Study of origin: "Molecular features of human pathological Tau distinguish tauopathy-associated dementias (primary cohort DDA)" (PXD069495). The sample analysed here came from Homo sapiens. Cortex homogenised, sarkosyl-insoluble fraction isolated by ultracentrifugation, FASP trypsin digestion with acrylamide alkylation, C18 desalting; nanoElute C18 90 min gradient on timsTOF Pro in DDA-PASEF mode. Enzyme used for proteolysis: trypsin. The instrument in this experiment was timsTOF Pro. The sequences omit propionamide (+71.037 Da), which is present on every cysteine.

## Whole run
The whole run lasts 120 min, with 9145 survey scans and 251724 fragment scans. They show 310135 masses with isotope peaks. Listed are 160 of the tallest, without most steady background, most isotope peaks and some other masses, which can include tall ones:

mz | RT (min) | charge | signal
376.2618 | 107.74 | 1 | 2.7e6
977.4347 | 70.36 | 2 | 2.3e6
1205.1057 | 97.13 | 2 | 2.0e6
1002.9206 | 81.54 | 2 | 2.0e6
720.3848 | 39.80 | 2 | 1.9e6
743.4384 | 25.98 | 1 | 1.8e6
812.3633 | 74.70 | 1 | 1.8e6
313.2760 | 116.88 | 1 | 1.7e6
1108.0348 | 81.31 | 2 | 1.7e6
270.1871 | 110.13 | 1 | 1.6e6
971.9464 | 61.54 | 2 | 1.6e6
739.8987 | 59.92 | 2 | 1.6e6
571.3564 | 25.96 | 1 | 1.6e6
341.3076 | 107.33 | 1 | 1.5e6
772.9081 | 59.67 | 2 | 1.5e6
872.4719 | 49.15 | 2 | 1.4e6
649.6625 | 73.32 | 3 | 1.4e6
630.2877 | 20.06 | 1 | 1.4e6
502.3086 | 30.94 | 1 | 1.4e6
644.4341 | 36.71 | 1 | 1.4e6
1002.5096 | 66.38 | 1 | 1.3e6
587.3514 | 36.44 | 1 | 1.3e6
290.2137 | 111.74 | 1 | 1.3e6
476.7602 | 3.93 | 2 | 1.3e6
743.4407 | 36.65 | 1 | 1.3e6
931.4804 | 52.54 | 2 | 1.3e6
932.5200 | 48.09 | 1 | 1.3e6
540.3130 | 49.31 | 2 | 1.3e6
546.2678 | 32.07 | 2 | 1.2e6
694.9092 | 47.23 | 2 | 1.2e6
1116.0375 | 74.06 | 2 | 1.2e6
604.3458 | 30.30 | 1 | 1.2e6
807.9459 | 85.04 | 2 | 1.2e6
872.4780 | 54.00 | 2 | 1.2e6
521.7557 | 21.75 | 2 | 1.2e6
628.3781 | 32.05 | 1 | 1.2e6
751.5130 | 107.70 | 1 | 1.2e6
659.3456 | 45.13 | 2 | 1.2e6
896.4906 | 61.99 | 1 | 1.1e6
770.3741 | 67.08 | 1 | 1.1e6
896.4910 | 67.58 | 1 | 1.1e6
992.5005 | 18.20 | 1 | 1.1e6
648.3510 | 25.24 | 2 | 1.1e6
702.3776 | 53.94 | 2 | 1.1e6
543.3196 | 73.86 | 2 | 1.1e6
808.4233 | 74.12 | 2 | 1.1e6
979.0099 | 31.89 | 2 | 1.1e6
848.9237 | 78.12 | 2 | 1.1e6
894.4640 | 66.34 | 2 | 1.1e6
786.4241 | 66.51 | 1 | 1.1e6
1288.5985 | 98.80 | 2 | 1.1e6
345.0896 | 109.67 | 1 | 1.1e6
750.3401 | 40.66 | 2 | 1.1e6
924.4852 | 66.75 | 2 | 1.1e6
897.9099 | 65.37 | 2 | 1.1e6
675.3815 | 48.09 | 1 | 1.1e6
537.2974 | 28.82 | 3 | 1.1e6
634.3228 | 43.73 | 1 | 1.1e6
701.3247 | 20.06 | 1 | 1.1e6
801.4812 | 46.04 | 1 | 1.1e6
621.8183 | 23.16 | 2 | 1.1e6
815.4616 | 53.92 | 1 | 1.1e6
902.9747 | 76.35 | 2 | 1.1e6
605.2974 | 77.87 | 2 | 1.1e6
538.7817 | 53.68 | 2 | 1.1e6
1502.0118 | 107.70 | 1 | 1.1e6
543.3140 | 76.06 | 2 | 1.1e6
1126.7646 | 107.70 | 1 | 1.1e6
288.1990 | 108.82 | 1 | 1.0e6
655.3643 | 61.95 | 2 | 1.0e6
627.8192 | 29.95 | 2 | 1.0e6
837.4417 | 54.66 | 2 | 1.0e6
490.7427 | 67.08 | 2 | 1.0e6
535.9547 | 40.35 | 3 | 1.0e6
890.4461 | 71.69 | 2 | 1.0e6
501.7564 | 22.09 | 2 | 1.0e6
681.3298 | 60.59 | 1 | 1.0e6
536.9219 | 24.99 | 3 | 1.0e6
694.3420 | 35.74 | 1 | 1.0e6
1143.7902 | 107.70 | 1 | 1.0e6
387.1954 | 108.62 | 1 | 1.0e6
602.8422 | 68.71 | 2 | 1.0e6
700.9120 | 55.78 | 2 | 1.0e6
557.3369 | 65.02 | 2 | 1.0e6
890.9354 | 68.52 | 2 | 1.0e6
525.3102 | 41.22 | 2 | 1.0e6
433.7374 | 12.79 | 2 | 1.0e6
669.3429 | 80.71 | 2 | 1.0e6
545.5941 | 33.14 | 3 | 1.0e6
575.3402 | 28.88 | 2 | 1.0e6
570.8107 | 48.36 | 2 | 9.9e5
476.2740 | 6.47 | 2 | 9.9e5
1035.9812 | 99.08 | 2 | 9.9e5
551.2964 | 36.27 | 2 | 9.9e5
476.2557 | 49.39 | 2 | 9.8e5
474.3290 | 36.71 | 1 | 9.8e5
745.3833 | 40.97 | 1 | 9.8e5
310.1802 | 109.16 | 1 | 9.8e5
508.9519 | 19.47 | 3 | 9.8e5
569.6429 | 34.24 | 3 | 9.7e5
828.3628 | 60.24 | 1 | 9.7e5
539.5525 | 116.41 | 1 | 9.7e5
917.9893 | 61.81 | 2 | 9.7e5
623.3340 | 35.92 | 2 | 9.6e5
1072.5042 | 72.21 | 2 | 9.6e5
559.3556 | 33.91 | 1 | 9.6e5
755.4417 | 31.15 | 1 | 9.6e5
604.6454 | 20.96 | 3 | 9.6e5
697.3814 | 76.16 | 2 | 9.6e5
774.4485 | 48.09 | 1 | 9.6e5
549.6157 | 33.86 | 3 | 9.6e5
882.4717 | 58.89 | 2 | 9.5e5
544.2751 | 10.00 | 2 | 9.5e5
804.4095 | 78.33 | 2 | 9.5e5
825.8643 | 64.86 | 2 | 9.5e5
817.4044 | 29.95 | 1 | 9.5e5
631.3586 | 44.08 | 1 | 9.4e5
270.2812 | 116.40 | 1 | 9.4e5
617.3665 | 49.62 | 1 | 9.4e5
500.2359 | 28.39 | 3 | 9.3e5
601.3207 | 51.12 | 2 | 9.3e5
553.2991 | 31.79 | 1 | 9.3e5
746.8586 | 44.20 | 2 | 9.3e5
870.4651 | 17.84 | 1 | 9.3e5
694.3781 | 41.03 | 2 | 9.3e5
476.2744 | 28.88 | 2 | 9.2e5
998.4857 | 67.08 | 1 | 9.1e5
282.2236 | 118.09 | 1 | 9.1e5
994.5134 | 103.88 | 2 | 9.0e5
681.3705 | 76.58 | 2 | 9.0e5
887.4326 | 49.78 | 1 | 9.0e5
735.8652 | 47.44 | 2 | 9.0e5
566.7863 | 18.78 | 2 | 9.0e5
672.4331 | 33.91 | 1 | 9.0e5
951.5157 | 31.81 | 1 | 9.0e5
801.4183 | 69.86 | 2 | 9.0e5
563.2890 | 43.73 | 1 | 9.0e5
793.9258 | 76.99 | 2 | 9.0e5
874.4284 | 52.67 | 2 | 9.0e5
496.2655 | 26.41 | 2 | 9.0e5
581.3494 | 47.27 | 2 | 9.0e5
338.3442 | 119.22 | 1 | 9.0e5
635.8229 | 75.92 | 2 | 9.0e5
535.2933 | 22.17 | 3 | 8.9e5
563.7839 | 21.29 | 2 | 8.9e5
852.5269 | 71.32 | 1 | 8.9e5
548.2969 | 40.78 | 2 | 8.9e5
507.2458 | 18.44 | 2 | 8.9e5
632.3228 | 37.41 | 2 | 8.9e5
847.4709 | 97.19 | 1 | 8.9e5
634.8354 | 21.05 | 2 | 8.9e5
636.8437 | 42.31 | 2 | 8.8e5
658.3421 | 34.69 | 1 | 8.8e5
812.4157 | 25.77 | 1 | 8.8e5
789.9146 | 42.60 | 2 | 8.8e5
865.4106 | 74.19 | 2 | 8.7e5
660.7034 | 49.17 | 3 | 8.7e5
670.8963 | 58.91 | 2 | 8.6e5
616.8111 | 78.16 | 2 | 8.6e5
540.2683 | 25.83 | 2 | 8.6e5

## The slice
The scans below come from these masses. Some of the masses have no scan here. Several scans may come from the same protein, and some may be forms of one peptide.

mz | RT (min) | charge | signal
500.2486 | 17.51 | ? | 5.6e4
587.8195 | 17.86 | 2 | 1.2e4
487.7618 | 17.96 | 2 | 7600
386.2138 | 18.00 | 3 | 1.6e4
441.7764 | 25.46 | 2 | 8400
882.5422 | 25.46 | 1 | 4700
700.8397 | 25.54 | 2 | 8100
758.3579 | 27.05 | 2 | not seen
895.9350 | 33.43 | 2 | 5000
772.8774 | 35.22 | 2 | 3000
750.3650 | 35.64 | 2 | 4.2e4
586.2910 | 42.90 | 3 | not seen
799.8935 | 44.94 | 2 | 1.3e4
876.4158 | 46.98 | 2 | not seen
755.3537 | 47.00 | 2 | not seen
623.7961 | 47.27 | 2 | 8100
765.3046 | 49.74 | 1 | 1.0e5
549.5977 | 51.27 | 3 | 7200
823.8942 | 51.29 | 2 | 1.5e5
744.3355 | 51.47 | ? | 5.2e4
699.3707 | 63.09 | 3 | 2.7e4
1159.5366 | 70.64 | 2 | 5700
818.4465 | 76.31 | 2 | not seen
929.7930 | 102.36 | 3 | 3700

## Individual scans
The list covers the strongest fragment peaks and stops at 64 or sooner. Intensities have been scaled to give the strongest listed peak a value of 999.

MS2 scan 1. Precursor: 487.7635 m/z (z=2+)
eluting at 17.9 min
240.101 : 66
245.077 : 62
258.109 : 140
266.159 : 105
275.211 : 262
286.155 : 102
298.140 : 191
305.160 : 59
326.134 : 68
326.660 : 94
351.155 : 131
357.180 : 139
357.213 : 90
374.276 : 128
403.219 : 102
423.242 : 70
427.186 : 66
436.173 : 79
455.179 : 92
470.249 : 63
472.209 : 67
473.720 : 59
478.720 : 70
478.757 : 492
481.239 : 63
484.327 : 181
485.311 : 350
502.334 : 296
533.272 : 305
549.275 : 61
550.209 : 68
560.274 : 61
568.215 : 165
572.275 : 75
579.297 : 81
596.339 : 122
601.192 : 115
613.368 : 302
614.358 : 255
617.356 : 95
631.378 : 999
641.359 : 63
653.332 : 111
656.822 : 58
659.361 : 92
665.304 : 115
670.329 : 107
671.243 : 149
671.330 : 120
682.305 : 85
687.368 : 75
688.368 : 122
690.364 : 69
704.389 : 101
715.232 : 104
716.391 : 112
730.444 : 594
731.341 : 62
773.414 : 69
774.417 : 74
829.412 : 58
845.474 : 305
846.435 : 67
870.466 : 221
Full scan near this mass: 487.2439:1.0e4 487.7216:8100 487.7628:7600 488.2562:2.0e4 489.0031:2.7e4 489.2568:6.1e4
Peak identities: 275.211 -> y2 +KK, 374.276 -> y3 +V, 502.334 -> y4 +Q, 631.378 -> y5 +E, 730.444 -> y6 +V, 845.474 -> y7 +D, 423.242 -> y7 2+, 245.077 -> b2 +ED, 484.327 -> y4-H2O, 485.311 -> y4-NH3, 613.368 -> y5-H2O, 614.358 -> y5-NH3, 357.213 -> y6-NH3 2+, 326.134 -> b3-H2O, 455.179 -> b4-H2O, 682.305 -> b6-H2O, 478.757 -> precursor-H2O 2+, 258.109 -> int(EQ), 357.180 -> int(VEQ)
Best candidate: EDVEQVKK (99%)

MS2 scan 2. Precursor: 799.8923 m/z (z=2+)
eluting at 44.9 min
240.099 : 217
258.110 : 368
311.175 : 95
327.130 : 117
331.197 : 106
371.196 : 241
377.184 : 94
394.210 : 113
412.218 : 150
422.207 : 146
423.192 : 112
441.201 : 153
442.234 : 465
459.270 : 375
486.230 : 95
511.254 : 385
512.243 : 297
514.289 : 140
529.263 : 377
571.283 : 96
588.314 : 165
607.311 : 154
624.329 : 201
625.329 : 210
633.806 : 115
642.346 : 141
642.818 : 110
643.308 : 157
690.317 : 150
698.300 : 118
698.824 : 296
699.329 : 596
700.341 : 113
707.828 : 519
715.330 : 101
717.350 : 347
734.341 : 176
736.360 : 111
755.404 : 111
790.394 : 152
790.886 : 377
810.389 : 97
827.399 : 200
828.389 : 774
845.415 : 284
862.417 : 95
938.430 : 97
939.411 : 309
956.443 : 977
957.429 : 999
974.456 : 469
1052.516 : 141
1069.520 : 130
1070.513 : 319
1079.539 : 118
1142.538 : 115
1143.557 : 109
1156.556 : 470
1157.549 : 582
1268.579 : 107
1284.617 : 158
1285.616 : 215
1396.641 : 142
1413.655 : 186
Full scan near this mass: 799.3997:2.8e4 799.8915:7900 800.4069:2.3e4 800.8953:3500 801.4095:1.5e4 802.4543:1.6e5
Peak identities: nothing assigned
Best candidate: unknown

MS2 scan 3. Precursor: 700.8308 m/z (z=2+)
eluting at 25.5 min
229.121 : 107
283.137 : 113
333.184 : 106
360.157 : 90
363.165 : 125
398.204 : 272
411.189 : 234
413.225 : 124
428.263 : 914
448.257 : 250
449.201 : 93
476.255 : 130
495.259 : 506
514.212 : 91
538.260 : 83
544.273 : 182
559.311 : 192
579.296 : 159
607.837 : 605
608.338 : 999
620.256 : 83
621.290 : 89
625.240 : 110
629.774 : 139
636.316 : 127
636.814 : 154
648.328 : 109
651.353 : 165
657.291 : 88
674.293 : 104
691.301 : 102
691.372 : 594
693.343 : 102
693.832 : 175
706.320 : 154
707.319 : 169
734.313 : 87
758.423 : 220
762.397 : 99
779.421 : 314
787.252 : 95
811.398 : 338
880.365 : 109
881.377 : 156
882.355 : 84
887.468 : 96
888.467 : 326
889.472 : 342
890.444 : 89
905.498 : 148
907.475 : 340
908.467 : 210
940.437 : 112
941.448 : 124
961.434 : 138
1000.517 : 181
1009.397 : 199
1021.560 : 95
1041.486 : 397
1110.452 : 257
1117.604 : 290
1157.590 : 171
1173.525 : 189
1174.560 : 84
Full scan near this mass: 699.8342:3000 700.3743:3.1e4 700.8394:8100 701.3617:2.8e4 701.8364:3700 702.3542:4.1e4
Peak identities: 648.328 -> y6, 811.398 -> y7 +Y, 940.437 -> y8 +E, 1041.486 -> y9 +T, 229.121 -> b2 +EV, 360.157 -> b3 +M, 941.448 -> y8 iso1
Best candidate: EVMTEYNATQSK (75%)

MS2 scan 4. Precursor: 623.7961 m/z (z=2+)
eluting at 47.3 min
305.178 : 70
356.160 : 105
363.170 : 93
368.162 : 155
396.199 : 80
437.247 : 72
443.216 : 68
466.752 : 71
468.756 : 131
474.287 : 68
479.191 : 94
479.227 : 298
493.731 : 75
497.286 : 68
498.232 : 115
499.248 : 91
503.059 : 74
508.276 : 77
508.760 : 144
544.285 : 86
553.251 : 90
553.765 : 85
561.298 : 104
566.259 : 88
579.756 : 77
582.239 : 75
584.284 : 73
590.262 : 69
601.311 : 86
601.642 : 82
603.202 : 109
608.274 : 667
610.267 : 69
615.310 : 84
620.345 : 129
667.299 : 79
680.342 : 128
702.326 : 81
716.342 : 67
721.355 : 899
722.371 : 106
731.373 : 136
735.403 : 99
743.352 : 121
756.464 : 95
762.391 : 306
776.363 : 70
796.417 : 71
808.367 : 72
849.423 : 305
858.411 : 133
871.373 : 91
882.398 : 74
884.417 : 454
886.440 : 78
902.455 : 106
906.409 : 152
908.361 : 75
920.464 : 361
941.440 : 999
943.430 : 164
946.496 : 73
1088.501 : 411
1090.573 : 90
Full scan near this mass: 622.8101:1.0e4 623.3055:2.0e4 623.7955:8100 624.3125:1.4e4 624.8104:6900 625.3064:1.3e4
Peak identities: 305.178 -> y3 +SAK, 479.227 -> y4 +C, 608.274 -> y5 +E, 721.355 -> y6 +L, 884.417 -> y7 +Y, 941.440 -> y8 +G, 1088.501 -> y9 +F, 363.170 -> b4, 590.262 -> y5-H2O, 368.162 -> int(FGY)
Best candidate: SAFGYLECSAK (99%)

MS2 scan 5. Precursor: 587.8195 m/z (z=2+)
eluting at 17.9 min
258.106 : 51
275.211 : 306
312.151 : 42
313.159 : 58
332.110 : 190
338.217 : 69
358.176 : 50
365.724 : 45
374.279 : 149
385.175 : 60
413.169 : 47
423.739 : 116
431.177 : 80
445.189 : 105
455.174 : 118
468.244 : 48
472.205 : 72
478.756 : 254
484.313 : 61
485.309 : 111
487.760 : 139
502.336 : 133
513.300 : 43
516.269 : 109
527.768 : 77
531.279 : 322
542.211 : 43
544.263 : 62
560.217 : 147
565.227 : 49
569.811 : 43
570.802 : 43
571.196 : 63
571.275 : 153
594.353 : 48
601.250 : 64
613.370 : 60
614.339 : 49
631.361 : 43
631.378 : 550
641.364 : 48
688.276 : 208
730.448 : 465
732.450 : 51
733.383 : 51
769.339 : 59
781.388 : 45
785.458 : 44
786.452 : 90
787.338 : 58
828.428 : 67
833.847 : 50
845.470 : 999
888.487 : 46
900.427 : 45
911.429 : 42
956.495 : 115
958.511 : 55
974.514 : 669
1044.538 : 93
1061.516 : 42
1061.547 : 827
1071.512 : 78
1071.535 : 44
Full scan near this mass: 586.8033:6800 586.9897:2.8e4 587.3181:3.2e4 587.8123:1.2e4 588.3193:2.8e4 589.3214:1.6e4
Compared with scan 1, the neutral mass is about 200.11 Da heavier. Shared peaks include scan 1's y2, y3, y4, y5, y6 and y7. Moved by the same mass: that scan's b2 to 445.189 (b4 here).
Peak identities: 275.211 -> y2 +KK, 374.279 -> y3 +V, 502.336 -> y4 +Q, 631.378 -> y5 +E, 730.448 -> y6 +V, 365.724 -> y6 2+, 845.470 -> y7 +D, 974.514 -> y8 +E, 487.760 -> y8 2+, 1061.547 -> y9 +S, 531.279 -> y9 2+, 445.189 -> b4, 544.263 -> b5 +V, 900.427 -> b8 +EQV, 485.309 -> y4-NH3, 613.370 -> y5-H2O, 614.339 -> y5-NH3, 956.495 -> y8-H2O, 478.756 -> y8-H2O 2+, 1044.538 -> y9-NH3, 312.151 -> b3-H2O, 516.269 -> a5, 332.110 -> int(SED), 431.177 -> int(SEDV), 472.205 -> int(DVEQ)
Best candidate: LSEDVEQVKK (99%)

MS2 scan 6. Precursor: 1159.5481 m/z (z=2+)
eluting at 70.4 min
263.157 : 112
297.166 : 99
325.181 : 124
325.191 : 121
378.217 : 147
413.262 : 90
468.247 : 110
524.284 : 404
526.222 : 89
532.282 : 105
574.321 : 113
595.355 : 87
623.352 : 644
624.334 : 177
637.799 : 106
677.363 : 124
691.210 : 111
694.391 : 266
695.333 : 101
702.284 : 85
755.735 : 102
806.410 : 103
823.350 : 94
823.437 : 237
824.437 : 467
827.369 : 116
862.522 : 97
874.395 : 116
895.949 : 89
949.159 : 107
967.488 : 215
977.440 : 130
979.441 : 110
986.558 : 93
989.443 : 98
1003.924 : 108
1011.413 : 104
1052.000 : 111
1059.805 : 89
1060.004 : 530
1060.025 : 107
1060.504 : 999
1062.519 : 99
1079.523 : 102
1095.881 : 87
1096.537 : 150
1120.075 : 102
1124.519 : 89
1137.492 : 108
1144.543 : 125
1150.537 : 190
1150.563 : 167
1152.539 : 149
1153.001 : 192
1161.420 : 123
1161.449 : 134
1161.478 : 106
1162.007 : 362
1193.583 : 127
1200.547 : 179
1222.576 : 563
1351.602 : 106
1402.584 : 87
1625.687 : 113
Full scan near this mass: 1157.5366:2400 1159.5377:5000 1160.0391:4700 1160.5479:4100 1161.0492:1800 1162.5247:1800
Peak identities: nothing assigned
Best candidate: unidentified

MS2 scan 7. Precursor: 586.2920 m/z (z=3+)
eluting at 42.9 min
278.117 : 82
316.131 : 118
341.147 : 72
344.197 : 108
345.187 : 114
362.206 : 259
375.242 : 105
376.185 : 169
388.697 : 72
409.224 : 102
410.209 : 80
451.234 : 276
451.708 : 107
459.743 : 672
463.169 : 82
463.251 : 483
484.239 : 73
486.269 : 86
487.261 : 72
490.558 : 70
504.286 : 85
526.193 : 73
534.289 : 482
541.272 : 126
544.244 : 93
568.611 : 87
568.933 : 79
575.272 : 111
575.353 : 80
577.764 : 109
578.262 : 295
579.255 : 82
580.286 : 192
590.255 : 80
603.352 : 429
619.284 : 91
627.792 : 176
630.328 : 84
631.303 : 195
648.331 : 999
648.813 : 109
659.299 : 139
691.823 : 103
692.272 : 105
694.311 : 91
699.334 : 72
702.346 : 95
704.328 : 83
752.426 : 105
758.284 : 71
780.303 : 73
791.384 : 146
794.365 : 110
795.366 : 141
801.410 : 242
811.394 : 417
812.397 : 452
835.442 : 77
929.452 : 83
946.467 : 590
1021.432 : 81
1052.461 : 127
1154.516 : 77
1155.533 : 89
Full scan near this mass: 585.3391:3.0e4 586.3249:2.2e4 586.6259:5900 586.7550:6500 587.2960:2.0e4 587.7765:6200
Peak identities: 362.206 -> y3 +QSK, 463.251 -> y4 +T, 534.289 -> y5 +A, 648.331 -> y6 +N, 811.394 -> y7 +Y, 1154.516 -> y10 +MTE[Dehydrated], 577.764 -> y10 2+, 691.823 -> y12 2+ +EV, 375.242 -> b3 +KFV, 504.286 -> b4 +E, 603.352 -> b5 +V, 835.442 -> b7 +MT, 946.467 -> b8 +E[Dehydrated], 344.197 -> y3-H2O, 630.328 -> y6-H2O, 631.303 -> y6-NH3, 794.365 -> y7-NH3, 486.269 -> b4-H2O, 487.261 -> b4-NH3, 409.224 -> b7-H2O 2+, 929.452 -> b8-NH3, 580.286 -> precursor-H2O 3+, 278.117 -> int(YN), 376.185 -> int(FVE)
Best candidate: KFVEVMTE[Dehydrated]YNATQSK (70%) / KFVEVMT[Dehydrated]EYNATQSK (15%)

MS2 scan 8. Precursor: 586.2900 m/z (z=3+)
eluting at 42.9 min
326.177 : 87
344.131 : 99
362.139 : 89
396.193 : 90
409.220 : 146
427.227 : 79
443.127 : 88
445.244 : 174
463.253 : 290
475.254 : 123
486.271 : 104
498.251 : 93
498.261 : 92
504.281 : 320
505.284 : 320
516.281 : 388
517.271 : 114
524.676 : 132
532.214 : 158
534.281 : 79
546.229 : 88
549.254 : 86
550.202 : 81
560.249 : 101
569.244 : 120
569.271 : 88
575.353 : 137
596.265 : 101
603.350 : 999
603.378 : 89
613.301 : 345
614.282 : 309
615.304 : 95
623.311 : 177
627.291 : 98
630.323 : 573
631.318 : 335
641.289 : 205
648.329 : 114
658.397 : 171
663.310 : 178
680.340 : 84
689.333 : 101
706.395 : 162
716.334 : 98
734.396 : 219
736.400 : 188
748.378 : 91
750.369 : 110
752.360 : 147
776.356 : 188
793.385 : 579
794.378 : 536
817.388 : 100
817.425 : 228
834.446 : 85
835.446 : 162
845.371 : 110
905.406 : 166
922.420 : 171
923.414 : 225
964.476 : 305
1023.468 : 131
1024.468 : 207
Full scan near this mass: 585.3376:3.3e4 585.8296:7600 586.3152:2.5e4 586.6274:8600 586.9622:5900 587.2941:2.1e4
Peak identities: nothing assigned
Best candidate: not identified

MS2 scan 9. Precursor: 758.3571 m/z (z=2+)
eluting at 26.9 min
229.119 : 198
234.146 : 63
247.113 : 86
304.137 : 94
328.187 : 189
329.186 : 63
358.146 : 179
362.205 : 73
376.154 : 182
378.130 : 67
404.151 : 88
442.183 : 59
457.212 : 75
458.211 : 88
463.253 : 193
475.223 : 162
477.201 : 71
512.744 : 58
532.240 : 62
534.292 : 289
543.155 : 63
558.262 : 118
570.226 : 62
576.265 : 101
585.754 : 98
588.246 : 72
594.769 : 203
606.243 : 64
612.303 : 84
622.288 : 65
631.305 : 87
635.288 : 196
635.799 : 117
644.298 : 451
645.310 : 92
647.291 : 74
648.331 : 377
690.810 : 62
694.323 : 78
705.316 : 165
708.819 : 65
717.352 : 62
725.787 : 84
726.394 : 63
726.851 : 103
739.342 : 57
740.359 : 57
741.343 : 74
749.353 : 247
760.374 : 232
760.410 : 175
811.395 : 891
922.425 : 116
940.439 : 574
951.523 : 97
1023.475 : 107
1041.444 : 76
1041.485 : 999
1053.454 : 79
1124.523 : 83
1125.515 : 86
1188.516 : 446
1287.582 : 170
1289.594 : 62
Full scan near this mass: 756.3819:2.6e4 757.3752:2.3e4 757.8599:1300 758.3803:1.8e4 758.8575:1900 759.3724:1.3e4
Peak identities: 234.146 -> y2 +SK, 362.205 -> y3 +Q, 463.253 -> y4 +T, 534.292 -> y5 +A, 648.331 -> y6 +N, 811.395 -> y7 +Y, 940.439 -> y8 +E, 1041.485 -> y9 +T, 1188.516 -> y10 +M[Oxidation], 594.769 -> y10 2+, 1287.582 -> y11 +V, 644.298 -> y11 2+, 708.819 -> y12 2+ +E, 229.119 -> b2 +VE, 328.187 -> b3 +V, 475.223 -> b4 +M[Oxidation], 576.265 -> b5 +T, 705.316 -> b6 +E, 1053.454 -> b9 +YNA, 631.305 -> y6-NH3, 922.425 -> y8-H2O, 1023.475 -> y9-H2O, 1124.523 -> y10-CH4SO, 585.754 -> y10-H2O 2+, 612.303 -> y11-CH4SO 2+, 635.288 -> y11-H2O 2+, 457.212 -> b4-H2O, 558.262 -> b5-H2O, 749.353 -> precursor-H2O 2+, 247.113 -> int(VM[Oxidation]), 358.146 -> int(EVM[Oxidation]-H2O), 376.154 -> int(EVM[Oxidation]), 477.201 -> int(EVM[Oxidation]T)
Best candidate: VEVM[Oxidation]TEYNATQSK (99%)

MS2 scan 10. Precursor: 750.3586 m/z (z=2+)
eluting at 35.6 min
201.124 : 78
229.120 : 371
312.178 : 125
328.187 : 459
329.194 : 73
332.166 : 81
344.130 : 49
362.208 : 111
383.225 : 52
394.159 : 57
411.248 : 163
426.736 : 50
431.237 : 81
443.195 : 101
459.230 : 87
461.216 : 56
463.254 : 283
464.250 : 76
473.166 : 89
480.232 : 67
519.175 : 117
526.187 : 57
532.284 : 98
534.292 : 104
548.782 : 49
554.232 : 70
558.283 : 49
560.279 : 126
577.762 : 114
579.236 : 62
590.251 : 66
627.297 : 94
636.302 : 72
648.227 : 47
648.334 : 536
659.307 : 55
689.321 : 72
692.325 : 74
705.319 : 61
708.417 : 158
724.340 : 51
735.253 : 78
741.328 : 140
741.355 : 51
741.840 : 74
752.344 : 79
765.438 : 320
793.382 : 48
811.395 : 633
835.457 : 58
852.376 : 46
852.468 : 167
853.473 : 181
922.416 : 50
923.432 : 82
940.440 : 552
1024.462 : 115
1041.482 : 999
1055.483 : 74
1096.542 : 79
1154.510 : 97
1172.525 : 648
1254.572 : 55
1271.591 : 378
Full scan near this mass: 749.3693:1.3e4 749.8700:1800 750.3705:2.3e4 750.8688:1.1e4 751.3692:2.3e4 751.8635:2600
Relative to scan 9, the neutral mass is about 16.00 Da lighter. Shared peaks include that scan's b3, y3, y4, y5, y6, y7, y8 and y9. Shifted by that mass: scan 9's b4 to 459.230, b5 to 560.279, b6 to 689.321, y10 to 1172.525, y11 to 1271.591.
Peak identities: 362.208 -> y3 +QSK, 463.254 -> y4 +T, 534.292 -> y5 +A, 648.334 -> y6 +N, 811.395 -> y7 +Y, 940.440 -> y8 +E, 1041.482 -> y9 +T, 1172.525 -> y10 +M, 1271.591 -> y11 +V, 636.302 -> y11 2+, 229.120 -> b2 +VE, 328.187 -> b3 +V, 459.230 -> b4 +M, 560.279 -> b5 +T, 689.321 -> b6 +E, 852.376 -> b7 +Y, 793.382 -> y7-H2O, 922.416 -> y8-H2O, 1024.462 -> y9-NH3, 1154.510 -> y10-H2O, 577.762 -> y10-H2O 2+, 1254.572 -> y11-NH3, 627.297 -> y11-H2O 2+, 201.124 -> a2, 431.237 -> a4, 532.284 -> a5, 741.355 -> precursor-H2O 2+, 741.840 -> precursor-NH3 2+, 332.166 -> int(VMT), 394.159 -> int(TEY)
Best candidate: VEVMTEYNATQSK (99%)

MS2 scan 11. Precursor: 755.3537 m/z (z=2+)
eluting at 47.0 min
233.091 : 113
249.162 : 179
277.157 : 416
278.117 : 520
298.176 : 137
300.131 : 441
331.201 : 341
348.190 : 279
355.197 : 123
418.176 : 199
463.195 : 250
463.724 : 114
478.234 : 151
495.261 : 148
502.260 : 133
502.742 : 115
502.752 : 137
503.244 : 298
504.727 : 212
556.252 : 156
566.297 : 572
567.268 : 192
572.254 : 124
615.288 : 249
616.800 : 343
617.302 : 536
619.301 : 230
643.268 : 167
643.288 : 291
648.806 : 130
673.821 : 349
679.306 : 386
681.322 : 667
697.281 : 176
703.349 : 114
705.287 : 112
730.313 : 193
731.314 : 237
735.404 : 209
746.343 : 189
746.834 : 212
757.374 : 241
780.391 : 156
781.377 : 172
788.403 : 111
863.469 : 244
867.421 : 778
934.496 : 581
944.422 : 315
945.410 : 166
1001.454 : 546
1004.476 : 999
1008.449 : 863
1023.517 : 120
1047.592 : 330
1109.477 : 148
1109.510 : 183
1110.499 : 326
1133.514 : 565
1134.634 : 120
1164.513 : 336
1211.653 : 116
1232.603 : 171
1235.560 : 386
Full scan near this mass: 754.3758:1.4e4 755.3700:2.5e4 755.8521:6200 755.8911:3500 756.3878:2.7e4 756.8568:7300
Peak identities: 566.297 -> y4, 681.322 -> y5 +D, 780.391 -> y6 +V, 867.421 -> y7 +S, 1004.476 -> y8 +H, 502.742 -> y8 2+, 1133.514 -> y9 +E, 567.268 -> y9 2+, 1232.603 -> y10 +V, 616.800 -> y10 2+, 673.821 -> y11 2+ +N, 278.117 -> b2 +YN, 643.288 -> b5 +VEH, 730.313 -> b6 +S, 944.422 -> b8 +VD, 615.288 -> a5, 746.343 -> precursor-H2O 2+, 746.834 -> precursor-NH3 2+
Best candidate: YNVEHSVDYVER (99%)

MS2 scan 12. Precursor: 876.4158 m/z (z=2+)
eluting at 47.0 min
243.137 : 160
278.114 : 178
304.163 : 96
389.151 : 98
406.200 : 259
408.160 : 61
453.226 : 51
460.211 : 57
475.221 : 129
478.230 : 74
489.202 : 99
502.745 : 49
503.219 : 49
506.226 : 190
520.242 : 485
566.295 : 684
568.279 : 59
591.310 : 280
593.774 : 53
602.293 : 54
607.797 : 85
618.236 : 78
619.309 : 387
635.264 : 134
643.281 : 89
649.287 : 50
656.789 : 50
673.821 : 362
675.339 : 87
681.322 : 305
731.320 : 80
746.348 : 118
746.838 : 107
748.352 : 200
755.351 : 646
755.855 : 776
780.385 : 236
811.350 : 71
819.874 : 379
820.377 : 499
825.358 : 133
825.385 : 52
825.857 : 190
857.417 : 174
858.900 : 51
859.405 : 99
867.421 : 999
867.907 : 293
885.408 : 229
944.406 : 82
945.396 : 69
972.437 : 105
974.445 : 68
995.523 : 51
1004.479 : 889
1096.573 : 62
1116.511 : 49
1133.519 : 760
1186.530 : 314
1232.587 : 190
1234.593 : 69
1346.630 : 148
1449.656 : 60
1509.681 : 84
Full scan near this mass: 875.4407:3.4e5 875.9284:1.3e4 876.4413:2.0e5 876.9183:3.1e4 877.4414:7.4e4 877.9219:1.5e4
Against scan 11, this peptide measures about 242.12 Da heavier. Shared peaks include scan 11's y5, y6, y7, y8, y8 2+, y9, y10 and y11 2+. Moved by the same mass: scan 11's b2 to 520.242 (b4 here), b5 to 885.408 (b7 here), b6 to 972.437 (b8 here), b8 to 1186.530 (b10 here).
Peak identities: 304.163 -> y2 +ER, 566.295 -> y4 +YV, 681.322 -> y5 +D, 780.385 -> y6 +V, 867.421 -> y7 +S, 1004.479 -> y8 +H, 502.745 -> y8 2+, 1133.519 -> y9 +E, 1232.587 -> y10 +V, 1346.630 -> y11 +N, 673.821 -> y11 2+, 1509.681 -> y12 +Y, 755.351 -> y12 2+, 819.874 -> y13 2+ +E, 243.137 -> b2 +IE, 406.200 -> b3 +Y, 520.242 -> b4 +N, 619.309 -> b5 +V, 748.352 -> b6 +E, 885.408 -> b7 +H, 972.437 -> b8 +S, 1186.530 -> b10 +VD, 593.774 -> b10 2+, 1116.511 -> y9-NH3, 607.797 -> y10-H2O 2+, 746.348 -> y12-H2O 2+, 746.838 -> y12-NH3 2+, 811.350 -> y13-NH3 2+, 503.219 -> b4-NH3, 602.293 -> b5-NH3, 731.320 -> b6-NH3, 591.310 -> a5, 857.417 -> a7, 867.907 -> precursor-NH3 2+, 278.114 -> int(YN), 506.226 -> int(EYNV), 755.855 -> y12 2+ iso1, 820.377 -> y13 2+ iso1
Best candidate: IEYNVEHSVDYVER (99%)

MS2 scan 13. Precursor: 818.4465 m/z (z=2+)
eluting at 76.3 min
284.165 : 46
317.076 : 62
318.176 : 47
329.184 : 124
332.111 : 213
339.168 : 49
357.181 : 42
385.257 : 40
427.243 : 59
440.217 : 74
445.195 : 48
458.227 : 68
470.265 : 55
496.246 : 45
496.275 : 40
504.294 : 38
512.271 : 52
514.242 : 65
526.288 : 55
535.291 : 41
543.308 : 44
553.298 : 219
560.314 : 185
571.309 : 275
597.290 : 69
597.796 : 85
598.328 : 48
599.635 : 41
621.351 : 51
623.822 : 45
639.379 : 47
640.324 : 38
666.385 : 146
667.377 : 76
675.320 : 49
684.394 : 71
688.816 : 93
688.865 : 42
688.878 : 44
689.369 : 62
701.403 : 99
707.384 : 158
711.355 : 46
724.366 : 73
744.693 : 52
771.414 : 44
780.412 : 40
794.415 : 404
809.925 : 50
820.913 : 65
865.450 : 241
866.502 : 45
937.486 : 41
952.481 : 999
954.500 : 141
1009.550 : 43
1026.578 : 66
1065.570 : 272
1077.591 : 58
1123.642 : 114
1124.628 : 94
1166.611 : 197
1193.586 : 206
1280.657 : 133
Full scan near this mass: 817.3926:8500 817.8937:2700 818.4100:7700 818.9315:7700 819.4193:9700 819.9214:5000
Peak identities: 560.314 -> y6, 707.384 -> y7 +F, 794.415 -> y8 +S, 865.450 -> y9 +A, 952.481 -> y10 +S, 1065.570 -> y11 +I, 1166.611 -> y12 +T, 1280.657 -> y13 +N, 470.265 -> b4, 571.309 -> b5 +T, 684.394 -> b6 +I, 771.414 -> b7 +S, 689.369 -> y7-H2O, 688.865 -> y14-NH3 2+, 553.298 -> b5-H2O, 666.385 -> b6-H2O, 809.925 -> precursor-NH3 2+, 329.184 -> int(INT), 458.227 -> int(EINT)
Best candidate: IEINTISASFGGLASR (99%)

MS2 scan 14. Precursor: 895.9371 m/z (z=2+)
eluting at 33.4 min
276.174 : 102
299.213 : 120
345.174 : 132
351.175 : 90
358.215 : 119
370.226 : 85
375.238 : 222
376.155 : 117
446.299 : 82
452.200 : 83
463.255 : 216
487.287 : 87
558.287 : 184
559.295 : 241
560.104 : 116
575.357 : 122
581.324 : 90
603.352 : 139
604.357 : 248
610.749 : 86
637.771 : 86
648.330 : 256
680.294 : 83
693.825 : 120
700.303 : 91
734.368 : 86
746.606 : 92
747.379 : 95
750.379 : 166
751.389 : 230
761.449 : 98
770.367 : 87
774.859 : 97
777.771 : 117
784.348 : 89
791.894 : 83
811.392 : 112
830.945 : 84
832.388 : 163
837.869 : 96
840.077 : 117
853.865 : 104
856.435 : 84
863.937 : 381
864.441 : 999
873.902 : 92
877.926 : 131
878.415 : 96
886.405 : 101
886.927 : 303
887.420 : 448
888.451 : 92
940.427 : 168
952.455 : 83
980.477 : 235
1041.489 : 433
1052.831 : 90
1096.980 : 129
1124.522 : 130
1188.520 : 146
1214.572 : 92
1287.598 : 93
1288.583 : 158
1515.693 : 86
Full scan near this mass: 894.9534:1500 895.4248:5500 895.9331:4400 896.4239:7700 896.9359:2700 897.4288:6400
Relative to scan 9, this peptide measures about 275.16 Da heavier. Recurring here: scan 9's y4, y6, y7, y8, y9, y10 and y11. Shifted by that mass: scan 9's b3 to 603.352 (b5 here), b4 to 750.379 (b6 here), b6 to 980.477 (b8 here).
Peak identities: 463.255 -> y4, 648.330 -> y6 +NA, 811.392 -> y7 +Y, 940.427 -> y8 +E, 1041.489 -> y9 +T, 1188.520 -> y10 +M[Oxidation], 1287.598 -> y11 +V, 1515.693 -> y13 +VE, 276.174 -> b2 +KF, 375.238 -> b3 +V, 603.352 -> b5 +EV, 750.379 -> b6 +M[Oxidation], 980.477 -> b8 +TE, 345.174 -> y3-NH3, 1124.522 -> y10-CH4SO, 700.303 -> y12-NH3 2+, 358.215 -> b3-NH3, 770.367 -> b13-H2O 2+, 575.357 -> a5, 863.937 -> precursor-CH4SO 2+, 886.927 -> precursor-H2O 2+, 887.420 -> precursor-NH3 2+, 376.155 -> int(EVM[Oxidation])
Best candidate: KFVEVM[Oxidation]TEYNATQSK (99%)

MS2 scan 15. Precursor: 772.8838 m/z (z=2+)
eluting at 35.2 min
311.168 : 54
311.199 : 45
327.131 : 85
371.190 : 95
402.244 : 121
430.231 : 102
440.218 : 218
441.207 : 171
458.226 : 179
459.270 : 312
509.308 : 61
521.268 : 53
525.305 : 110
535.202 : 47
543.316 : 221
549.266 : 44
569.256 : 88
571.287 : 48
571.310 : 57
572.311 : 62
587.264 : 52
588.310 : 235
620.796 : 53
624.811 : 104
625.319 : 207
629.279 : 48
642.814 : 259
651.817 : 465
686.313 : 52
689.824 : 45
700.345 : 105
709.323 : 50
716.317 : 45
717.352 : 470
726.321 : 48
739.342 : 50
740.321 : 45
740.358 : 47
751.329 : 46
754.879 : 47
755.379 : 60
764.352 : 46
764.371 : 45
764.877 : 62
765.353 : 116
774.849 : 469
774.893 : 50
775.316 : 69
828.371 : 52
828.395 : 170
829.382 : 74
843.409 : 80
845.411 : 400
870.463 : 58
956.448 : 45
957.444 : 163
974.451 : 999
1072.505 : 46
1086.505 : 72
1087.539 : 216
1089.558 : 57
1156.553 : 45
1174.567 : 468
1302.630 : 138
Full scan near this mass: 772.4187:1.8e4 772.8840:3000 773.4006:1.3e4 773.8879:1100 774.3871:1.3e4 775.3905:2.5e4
Peak identities: 402.244 -> y3 +LNR, 459.270 -> y4 +G, 588.310 -> y5 +E, 717.352 -> y6 +E, 845.411 -> y7 +Q, 974.451 -> y8 +E, 1087.539 -> y9 +I, 1174.567 -> y10 +S, 1302.630 -> y11 +Q, 651.817 -> y11 2+, 371.190 -> b3 +IEQ, 458.226 -> b4 +S, 571.310 -> b5 +I, 700.345 -> b6 +E, 828.395 -> b7 +Q, 957.444 -> b8 +E, 1086.505 -> b9 +E, 571.287 -> y5-NH3, 956.448 -> y8-H2O, 1156.553 -> y10-H2O, 642.814 -> y11-H2O 2+, 440.218 -> b4-H2O, 430.231 -> a4, 543.316 -> a5, 764.371 -> precursor-NH3 2+, 764.877 -> precursor-NH3 2+ iso1
Best candidate: IEQSIEQEEGLNR (99%)

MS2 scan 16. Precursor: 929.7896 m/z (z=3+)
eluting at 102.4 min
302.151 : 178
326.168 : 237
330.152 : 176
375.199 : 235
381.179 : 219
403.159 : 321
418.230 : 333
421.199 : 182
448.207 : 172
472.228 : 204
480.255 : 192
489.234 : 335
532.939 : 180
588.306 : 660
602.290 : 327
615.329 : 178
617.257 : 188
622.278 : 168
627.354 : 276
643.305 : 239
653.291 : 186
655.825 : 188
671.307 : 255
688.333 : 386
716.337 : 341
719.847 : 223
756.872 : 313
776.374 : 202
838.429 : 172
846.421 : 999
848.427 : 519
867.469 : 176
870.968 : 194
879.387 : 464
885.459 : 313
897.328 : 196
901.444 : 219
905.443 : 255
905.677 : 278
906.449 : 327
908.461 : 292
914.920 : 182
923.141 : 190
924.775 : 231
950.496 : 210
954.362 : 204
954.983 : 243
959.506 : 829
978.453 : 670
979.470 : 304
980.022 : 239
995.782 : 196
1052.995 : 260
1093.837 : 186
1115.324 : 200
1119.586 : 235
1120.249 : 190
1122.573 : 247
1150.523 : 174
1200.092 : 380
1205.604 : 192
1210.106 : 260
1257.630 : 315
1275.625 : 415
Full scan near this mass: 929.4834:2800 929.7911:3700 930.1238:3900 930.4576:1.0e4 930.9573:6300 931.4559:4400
Peak identities: 418.230 -> y4, 846.421 -> y8, 959.506 -> y9 +I, 480.255 -> y9 2+, 1122.573 -> y10 +Y, 756.872 -> y13 2+ +FEN, 905.443 -> y16 2+ +PTV, 954.983 -> y17 2+ +V, 617.257 -> b5, 879.387 -> b7 +VY, 978.453 -> b8 +V, 1275.625 -> b11 +PTV, 326.168 -> int(PEV), 489.234 -> int(PEVY), 588.306 -> int(PEVYV), 688.333 -> int(PTVFEN)
Best candidate: DQFPEVYVPTVFENYIADIEVDGK (90%)

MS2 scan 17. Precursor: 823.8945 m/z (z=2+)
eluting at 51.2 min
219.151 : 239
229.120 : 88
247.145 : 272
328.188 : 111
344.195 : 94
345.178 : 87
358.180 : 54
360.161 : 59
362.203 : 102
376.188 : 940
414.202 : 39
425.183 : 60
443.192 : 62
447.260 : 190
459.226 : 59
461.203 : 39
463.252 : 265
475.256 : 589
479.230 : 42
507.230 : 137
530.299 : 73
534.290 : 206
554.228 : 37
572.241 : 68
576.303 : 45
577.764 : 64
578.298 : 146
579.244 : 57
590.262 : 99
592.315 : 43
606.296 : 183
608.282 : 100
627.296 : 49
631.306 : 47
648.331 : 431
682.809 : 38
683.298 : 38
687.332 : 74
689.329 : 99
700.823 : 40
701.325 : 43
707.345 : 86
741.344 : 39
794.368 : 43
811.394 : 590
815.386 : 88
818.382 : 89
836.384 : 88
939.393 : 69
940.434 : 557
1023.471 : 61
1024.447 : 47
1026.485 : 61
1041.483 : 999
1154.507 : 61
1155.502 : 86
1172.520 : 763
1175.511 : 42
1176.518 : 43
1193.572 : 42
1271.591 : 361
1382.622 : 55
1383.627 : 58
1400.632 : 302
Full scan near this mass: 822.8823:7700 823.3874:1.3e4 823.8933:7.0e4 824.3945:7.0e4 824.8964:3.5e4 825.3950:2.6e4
Compared with scan 10, the neutral mass is about 147.07 Da heavier. The peaks in common include that scan's y4, y5, y6, y7, y8, y9, y10 and y11. Shifted by that mass: scan 10's b2 to 376.188 (b3 here), b3 to 475.256 (b4 here), b4 to 606.296 (b5 here), b5 to 707.345 (b6 here), b6 to 836.384 (b7 here).
Peak identities: 362.203 -> y3 +QSK, 463.252 -> y4 +T, 534.290 -> y5 +A, 648.331 -> y6 +N, 811.394 -> y7 +Y, 940.434 -> y8 +E, 1041.483 -> y9 +T, 1172.520 -> y10 +M, 1271.591 -> y11 +V, 1400.632 -> y12 +E, 700.823 -> y12 2+, 247.145 -> b2 +FV, 376.188 -> b3 +E, 475.256 -> b4 +V, 606.296 -> b5 +M, 707.345 -> b6 +T, 836.384 -> b7 +E, 344.195 -> y3-H2O, 345.178 -> y3-NH3, 631.306 -> y6-NH3, 794.368 -> y7-NH3, 1023.471 -> y9-H2O, 1024.447 -> y9-NH3, 1154.507 -> y10-H2O, 1155.502 -> y10-NH3, 577.764 -> y10-H2O 2+, 627.296 -> y11-H2O 2+, 1382.622 -> y12-H2O, 741.344 -> y13-H2O 2+, 358.180 -> b3-H2O, 689.329 -> b6-H2O, 818.382 -> b7-H2O, 219.151 -> a2, 447.260 -> a4, 578.298 -> a5, 815.386 -> precursor-NH3 2+, 229.120 -> int(VE), 328.188 -> int(VEV), 360.161 -> int(EVM), 459.226 -> int(VEVM), 461.203 -> int(EVMT), 701.325 -> y12 2+ iso1, 1383.627 -> y12-H2O iso1
Best candidate: FVEVMTEYNATQSK (99%)

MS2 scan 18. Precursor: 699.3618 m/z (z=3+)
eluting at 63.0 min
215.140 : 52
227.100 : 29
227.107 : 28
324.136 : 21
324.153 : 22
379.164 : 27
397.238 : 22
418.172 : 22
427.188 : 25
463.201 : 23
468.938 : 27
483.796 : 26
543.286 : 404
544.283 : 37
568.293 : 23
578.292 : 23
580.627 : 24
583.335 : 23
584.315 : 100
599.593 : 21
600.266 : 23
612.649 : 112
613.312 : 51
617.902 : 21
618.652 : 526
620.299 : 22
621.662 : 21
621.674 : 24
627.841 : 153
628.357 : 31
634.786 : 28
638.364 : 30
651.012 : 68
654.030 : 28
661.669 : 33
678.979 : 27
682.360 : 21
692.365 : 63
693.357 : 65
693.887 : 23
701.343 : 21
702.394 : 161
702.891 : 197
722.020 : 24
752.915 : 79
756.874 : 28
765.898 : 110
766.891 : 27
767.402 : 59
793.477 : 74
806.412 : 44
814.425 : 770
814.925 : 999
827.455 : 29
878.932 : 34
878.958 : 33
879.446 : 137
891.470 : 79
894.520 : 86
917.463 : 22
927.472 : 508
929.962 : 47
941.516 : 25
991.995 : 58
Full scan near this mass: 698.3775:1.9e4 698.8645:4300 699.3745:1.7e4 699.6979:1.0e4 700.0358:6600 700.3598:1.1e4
Peak identities: 584.315 -> y6, 483.796 -> y9 2+ +LLR, 627.841 -> y11 2+ +NC, 692.365 -> y12 2+ +E, 765.898 -> y13 2+ +F, 814.425 -> y14 2+ +P, 927.472 -> y16 2+ +PE, 618.652 -> y16 3+, 991.995 -> y17 2+ +E, 661.669 -> y17 3+, 756.874 -> b12 2+, 215.140 -> a2, 693.357 -> precursor-H2O 3+, 600.266 -> int(PEPFE), 814.925 -> y14 2+ iso1
Best candidate: IEPEPFENCLLRPGSPAR (99%)

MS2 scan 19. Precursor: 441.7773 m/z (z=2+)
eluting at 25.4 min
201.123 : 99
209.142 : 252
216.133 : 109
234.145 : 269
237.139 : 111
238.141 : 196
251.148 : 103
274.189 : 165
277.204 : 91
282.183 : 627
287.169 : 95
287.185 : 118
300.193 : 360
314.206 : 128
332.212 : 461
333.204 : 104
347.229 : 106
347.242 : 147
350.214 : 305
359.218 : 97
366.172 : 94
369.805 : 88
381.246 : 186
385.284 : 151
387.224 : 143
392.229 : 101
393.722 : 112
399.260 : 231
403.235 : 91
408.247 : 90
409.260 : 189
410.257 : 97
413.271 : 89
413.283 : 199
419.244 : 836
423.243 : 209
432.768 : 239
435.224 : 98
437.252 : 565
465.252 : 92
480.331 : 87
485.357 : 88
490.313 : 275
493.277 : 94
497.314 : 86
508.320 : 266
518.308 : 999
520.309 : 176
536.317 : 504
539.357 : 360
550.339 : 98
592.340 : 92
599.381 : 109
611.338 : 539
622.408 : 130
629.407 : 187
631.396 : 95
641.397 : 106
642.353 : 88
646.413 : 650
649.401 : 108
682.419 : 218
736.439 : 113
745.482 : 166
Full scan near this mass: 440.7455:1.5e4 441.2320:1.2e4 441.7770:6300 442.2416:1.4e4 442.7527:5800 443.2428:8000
Peak identities: 234.145 -> y2 +SK, 347.229 -> y3 +L, 646.413 -> y6 +LSV, 745.482 -> y7 +V, 237.139 -> b2 +HV, 350.214 -> b3 +L, 437.252 -> b4 +S, 536.317 -> b5 +V, 649.401 -> b6 +L, 736.439 -> b7 +S, 216.133 -> y2-H2O, 332.212 -> b3-H2O, 419.244 -> b4-H2O, 518.308 -> b5-H2O, 631.396 -> b6-H2O, 209.142 -> a2, 508.320 -> a5, 432.768 -> precursor-H2O 2+, 201.123 -> int(LS), 282.183 -> int(VLS-H2O), 300.193 -> int(VLS), 387.224 -> int(SVLS), 399.260 -> int(VLSV)
Best candidate: HVLSVLSK (99%)

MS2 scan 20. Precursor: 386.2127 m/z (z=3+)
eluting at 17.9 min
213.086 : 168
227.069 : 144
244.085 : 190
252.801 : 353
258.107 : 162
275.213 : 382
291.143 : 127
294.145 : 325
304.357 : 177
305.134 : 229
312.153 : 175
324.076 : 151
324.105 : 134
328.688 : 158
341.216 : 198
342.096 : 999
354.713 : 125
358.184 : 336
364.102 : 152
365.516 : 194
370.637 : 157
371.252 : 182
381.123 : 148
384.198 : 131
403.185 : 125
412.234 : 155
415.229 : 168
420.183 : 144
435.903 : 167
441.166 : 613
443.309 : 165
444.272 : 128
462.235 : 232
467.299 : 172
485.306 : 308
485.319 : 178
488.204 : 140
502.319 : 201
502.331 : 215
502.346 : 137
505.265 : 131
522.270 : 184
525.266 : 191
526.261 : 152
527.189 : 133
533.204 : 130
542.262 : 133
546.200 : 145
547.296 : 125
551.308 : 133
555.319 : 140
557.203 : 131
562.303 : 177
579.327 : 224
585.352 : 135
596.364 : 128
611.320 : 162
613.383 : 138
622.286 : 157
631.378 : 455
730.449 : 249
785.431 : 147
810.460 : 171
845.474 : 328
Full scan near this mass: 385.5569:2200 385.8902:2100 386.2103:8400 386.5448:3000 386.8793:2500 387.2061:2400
Relative to scan 5, this peptide measures about 18.01 Da lighter. The peaks in common include that scan's y2, y4, y5, y6 and y7. Moved by the same mass, divided by the ion's charge: scan 5's y9 2+ to 522.270.
Peak identities: 275.213 -> y2 +KK, 502.331 -> y4 +QV, 631.378 -> y5 +E, 730.449 -> y6 +V, 845.474 -> y7 +D, 522.270 -> y9 2+ +S[Dehydrated]E, 312.153 -> b3 +LS[Dehydrated]E, 485.306 -> y4-NH3, 294.145 -> b3-H2O
Best candidate: LS[Dehydrated]EDVEQVKK (50%) / LSE[Dehydrated]DVEQVKK (35%)

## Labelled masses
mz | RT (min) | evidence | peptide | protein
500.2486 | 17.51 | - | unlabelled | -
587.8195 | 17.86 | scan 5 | LSEDVEQVKK | STX1B
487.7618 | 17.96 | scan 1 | EDVEQVKK | STX1B
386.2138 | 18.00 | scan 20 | LS[Dehydrated]EDVEQVKK (site uncertain) | STX1B
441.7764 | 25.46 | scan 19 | HVLSVLSK | GSS
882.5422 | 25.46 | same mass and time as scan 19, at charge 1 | HVLSVLSK | GSS
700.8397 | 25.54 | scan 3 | EVMTEYNATQSK (uncertain) | STX1B, if the peptide is right
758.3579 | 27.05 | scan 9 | VEVM[Oxidation]TEYNATQSK | STX1B
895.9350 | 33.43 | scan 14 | KFVEVM[Oxidation]TEYNATQSK | STX1B
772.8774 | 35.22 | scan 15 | IEQSIEQEEGLNR | STX1B (or a close relative)
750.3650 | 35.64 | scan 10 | VEVMTEYNATQSK | STX1B
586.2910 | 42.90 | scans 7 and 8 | KFVEVMTE[Dehydrated]YNATQSK (site uncertain) | STX1B
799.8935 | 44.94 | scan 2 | unlabelled | -
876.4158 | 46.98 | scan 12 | IEYNVEHSVDYVER | STX1B
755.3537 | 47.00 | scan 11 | YNVEHSVDYVER | STX1B
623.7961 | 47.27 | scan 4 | SAFGYLECSAK | RHOC
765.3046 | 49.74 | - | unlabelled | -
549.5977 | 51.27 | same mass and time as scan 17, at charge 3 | FVEVMTEYNATQSK | STX1B
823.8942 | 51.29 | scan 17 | FVEVMTEYNATQSK | STX1B
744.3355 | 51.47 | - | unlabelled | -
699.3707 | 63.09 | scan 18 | IEPEPFENCLLRPGSPAR | GSS
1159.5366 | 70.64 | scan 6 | unlabelled | -
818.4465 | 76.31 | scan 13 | IEINTISASFGGLASR | GSS
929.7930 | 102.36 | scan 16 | DQFPEVYVPTVFENYIADIEVDGK | RHOC

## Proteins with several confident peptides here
- Scans 1, 5, 7, 9, 10, 11, 12, 14, 15, 17 and 20: 8 peptides of Syntaxin-1B (STX1B, P61266). These scans cover residues 46-55, 95-107, 125-139 and 232-245 of its 288 residues. 1 of the peptides could also come from a close relative. Scan 3 may belong here too.
- Scans 4 and 16: 2 peptides of Rho-related GTP-binding protein RhoC (RHOC, P08134). These scans cover residues 28-51 and 152-162 of its 193 residues.
- Scans 13, 18 and 19: 3 peptides of Glutathione synthetase (GSS, P48637). These scans cover residues 143-158, 165-172 and 401-418 of its 474 residues.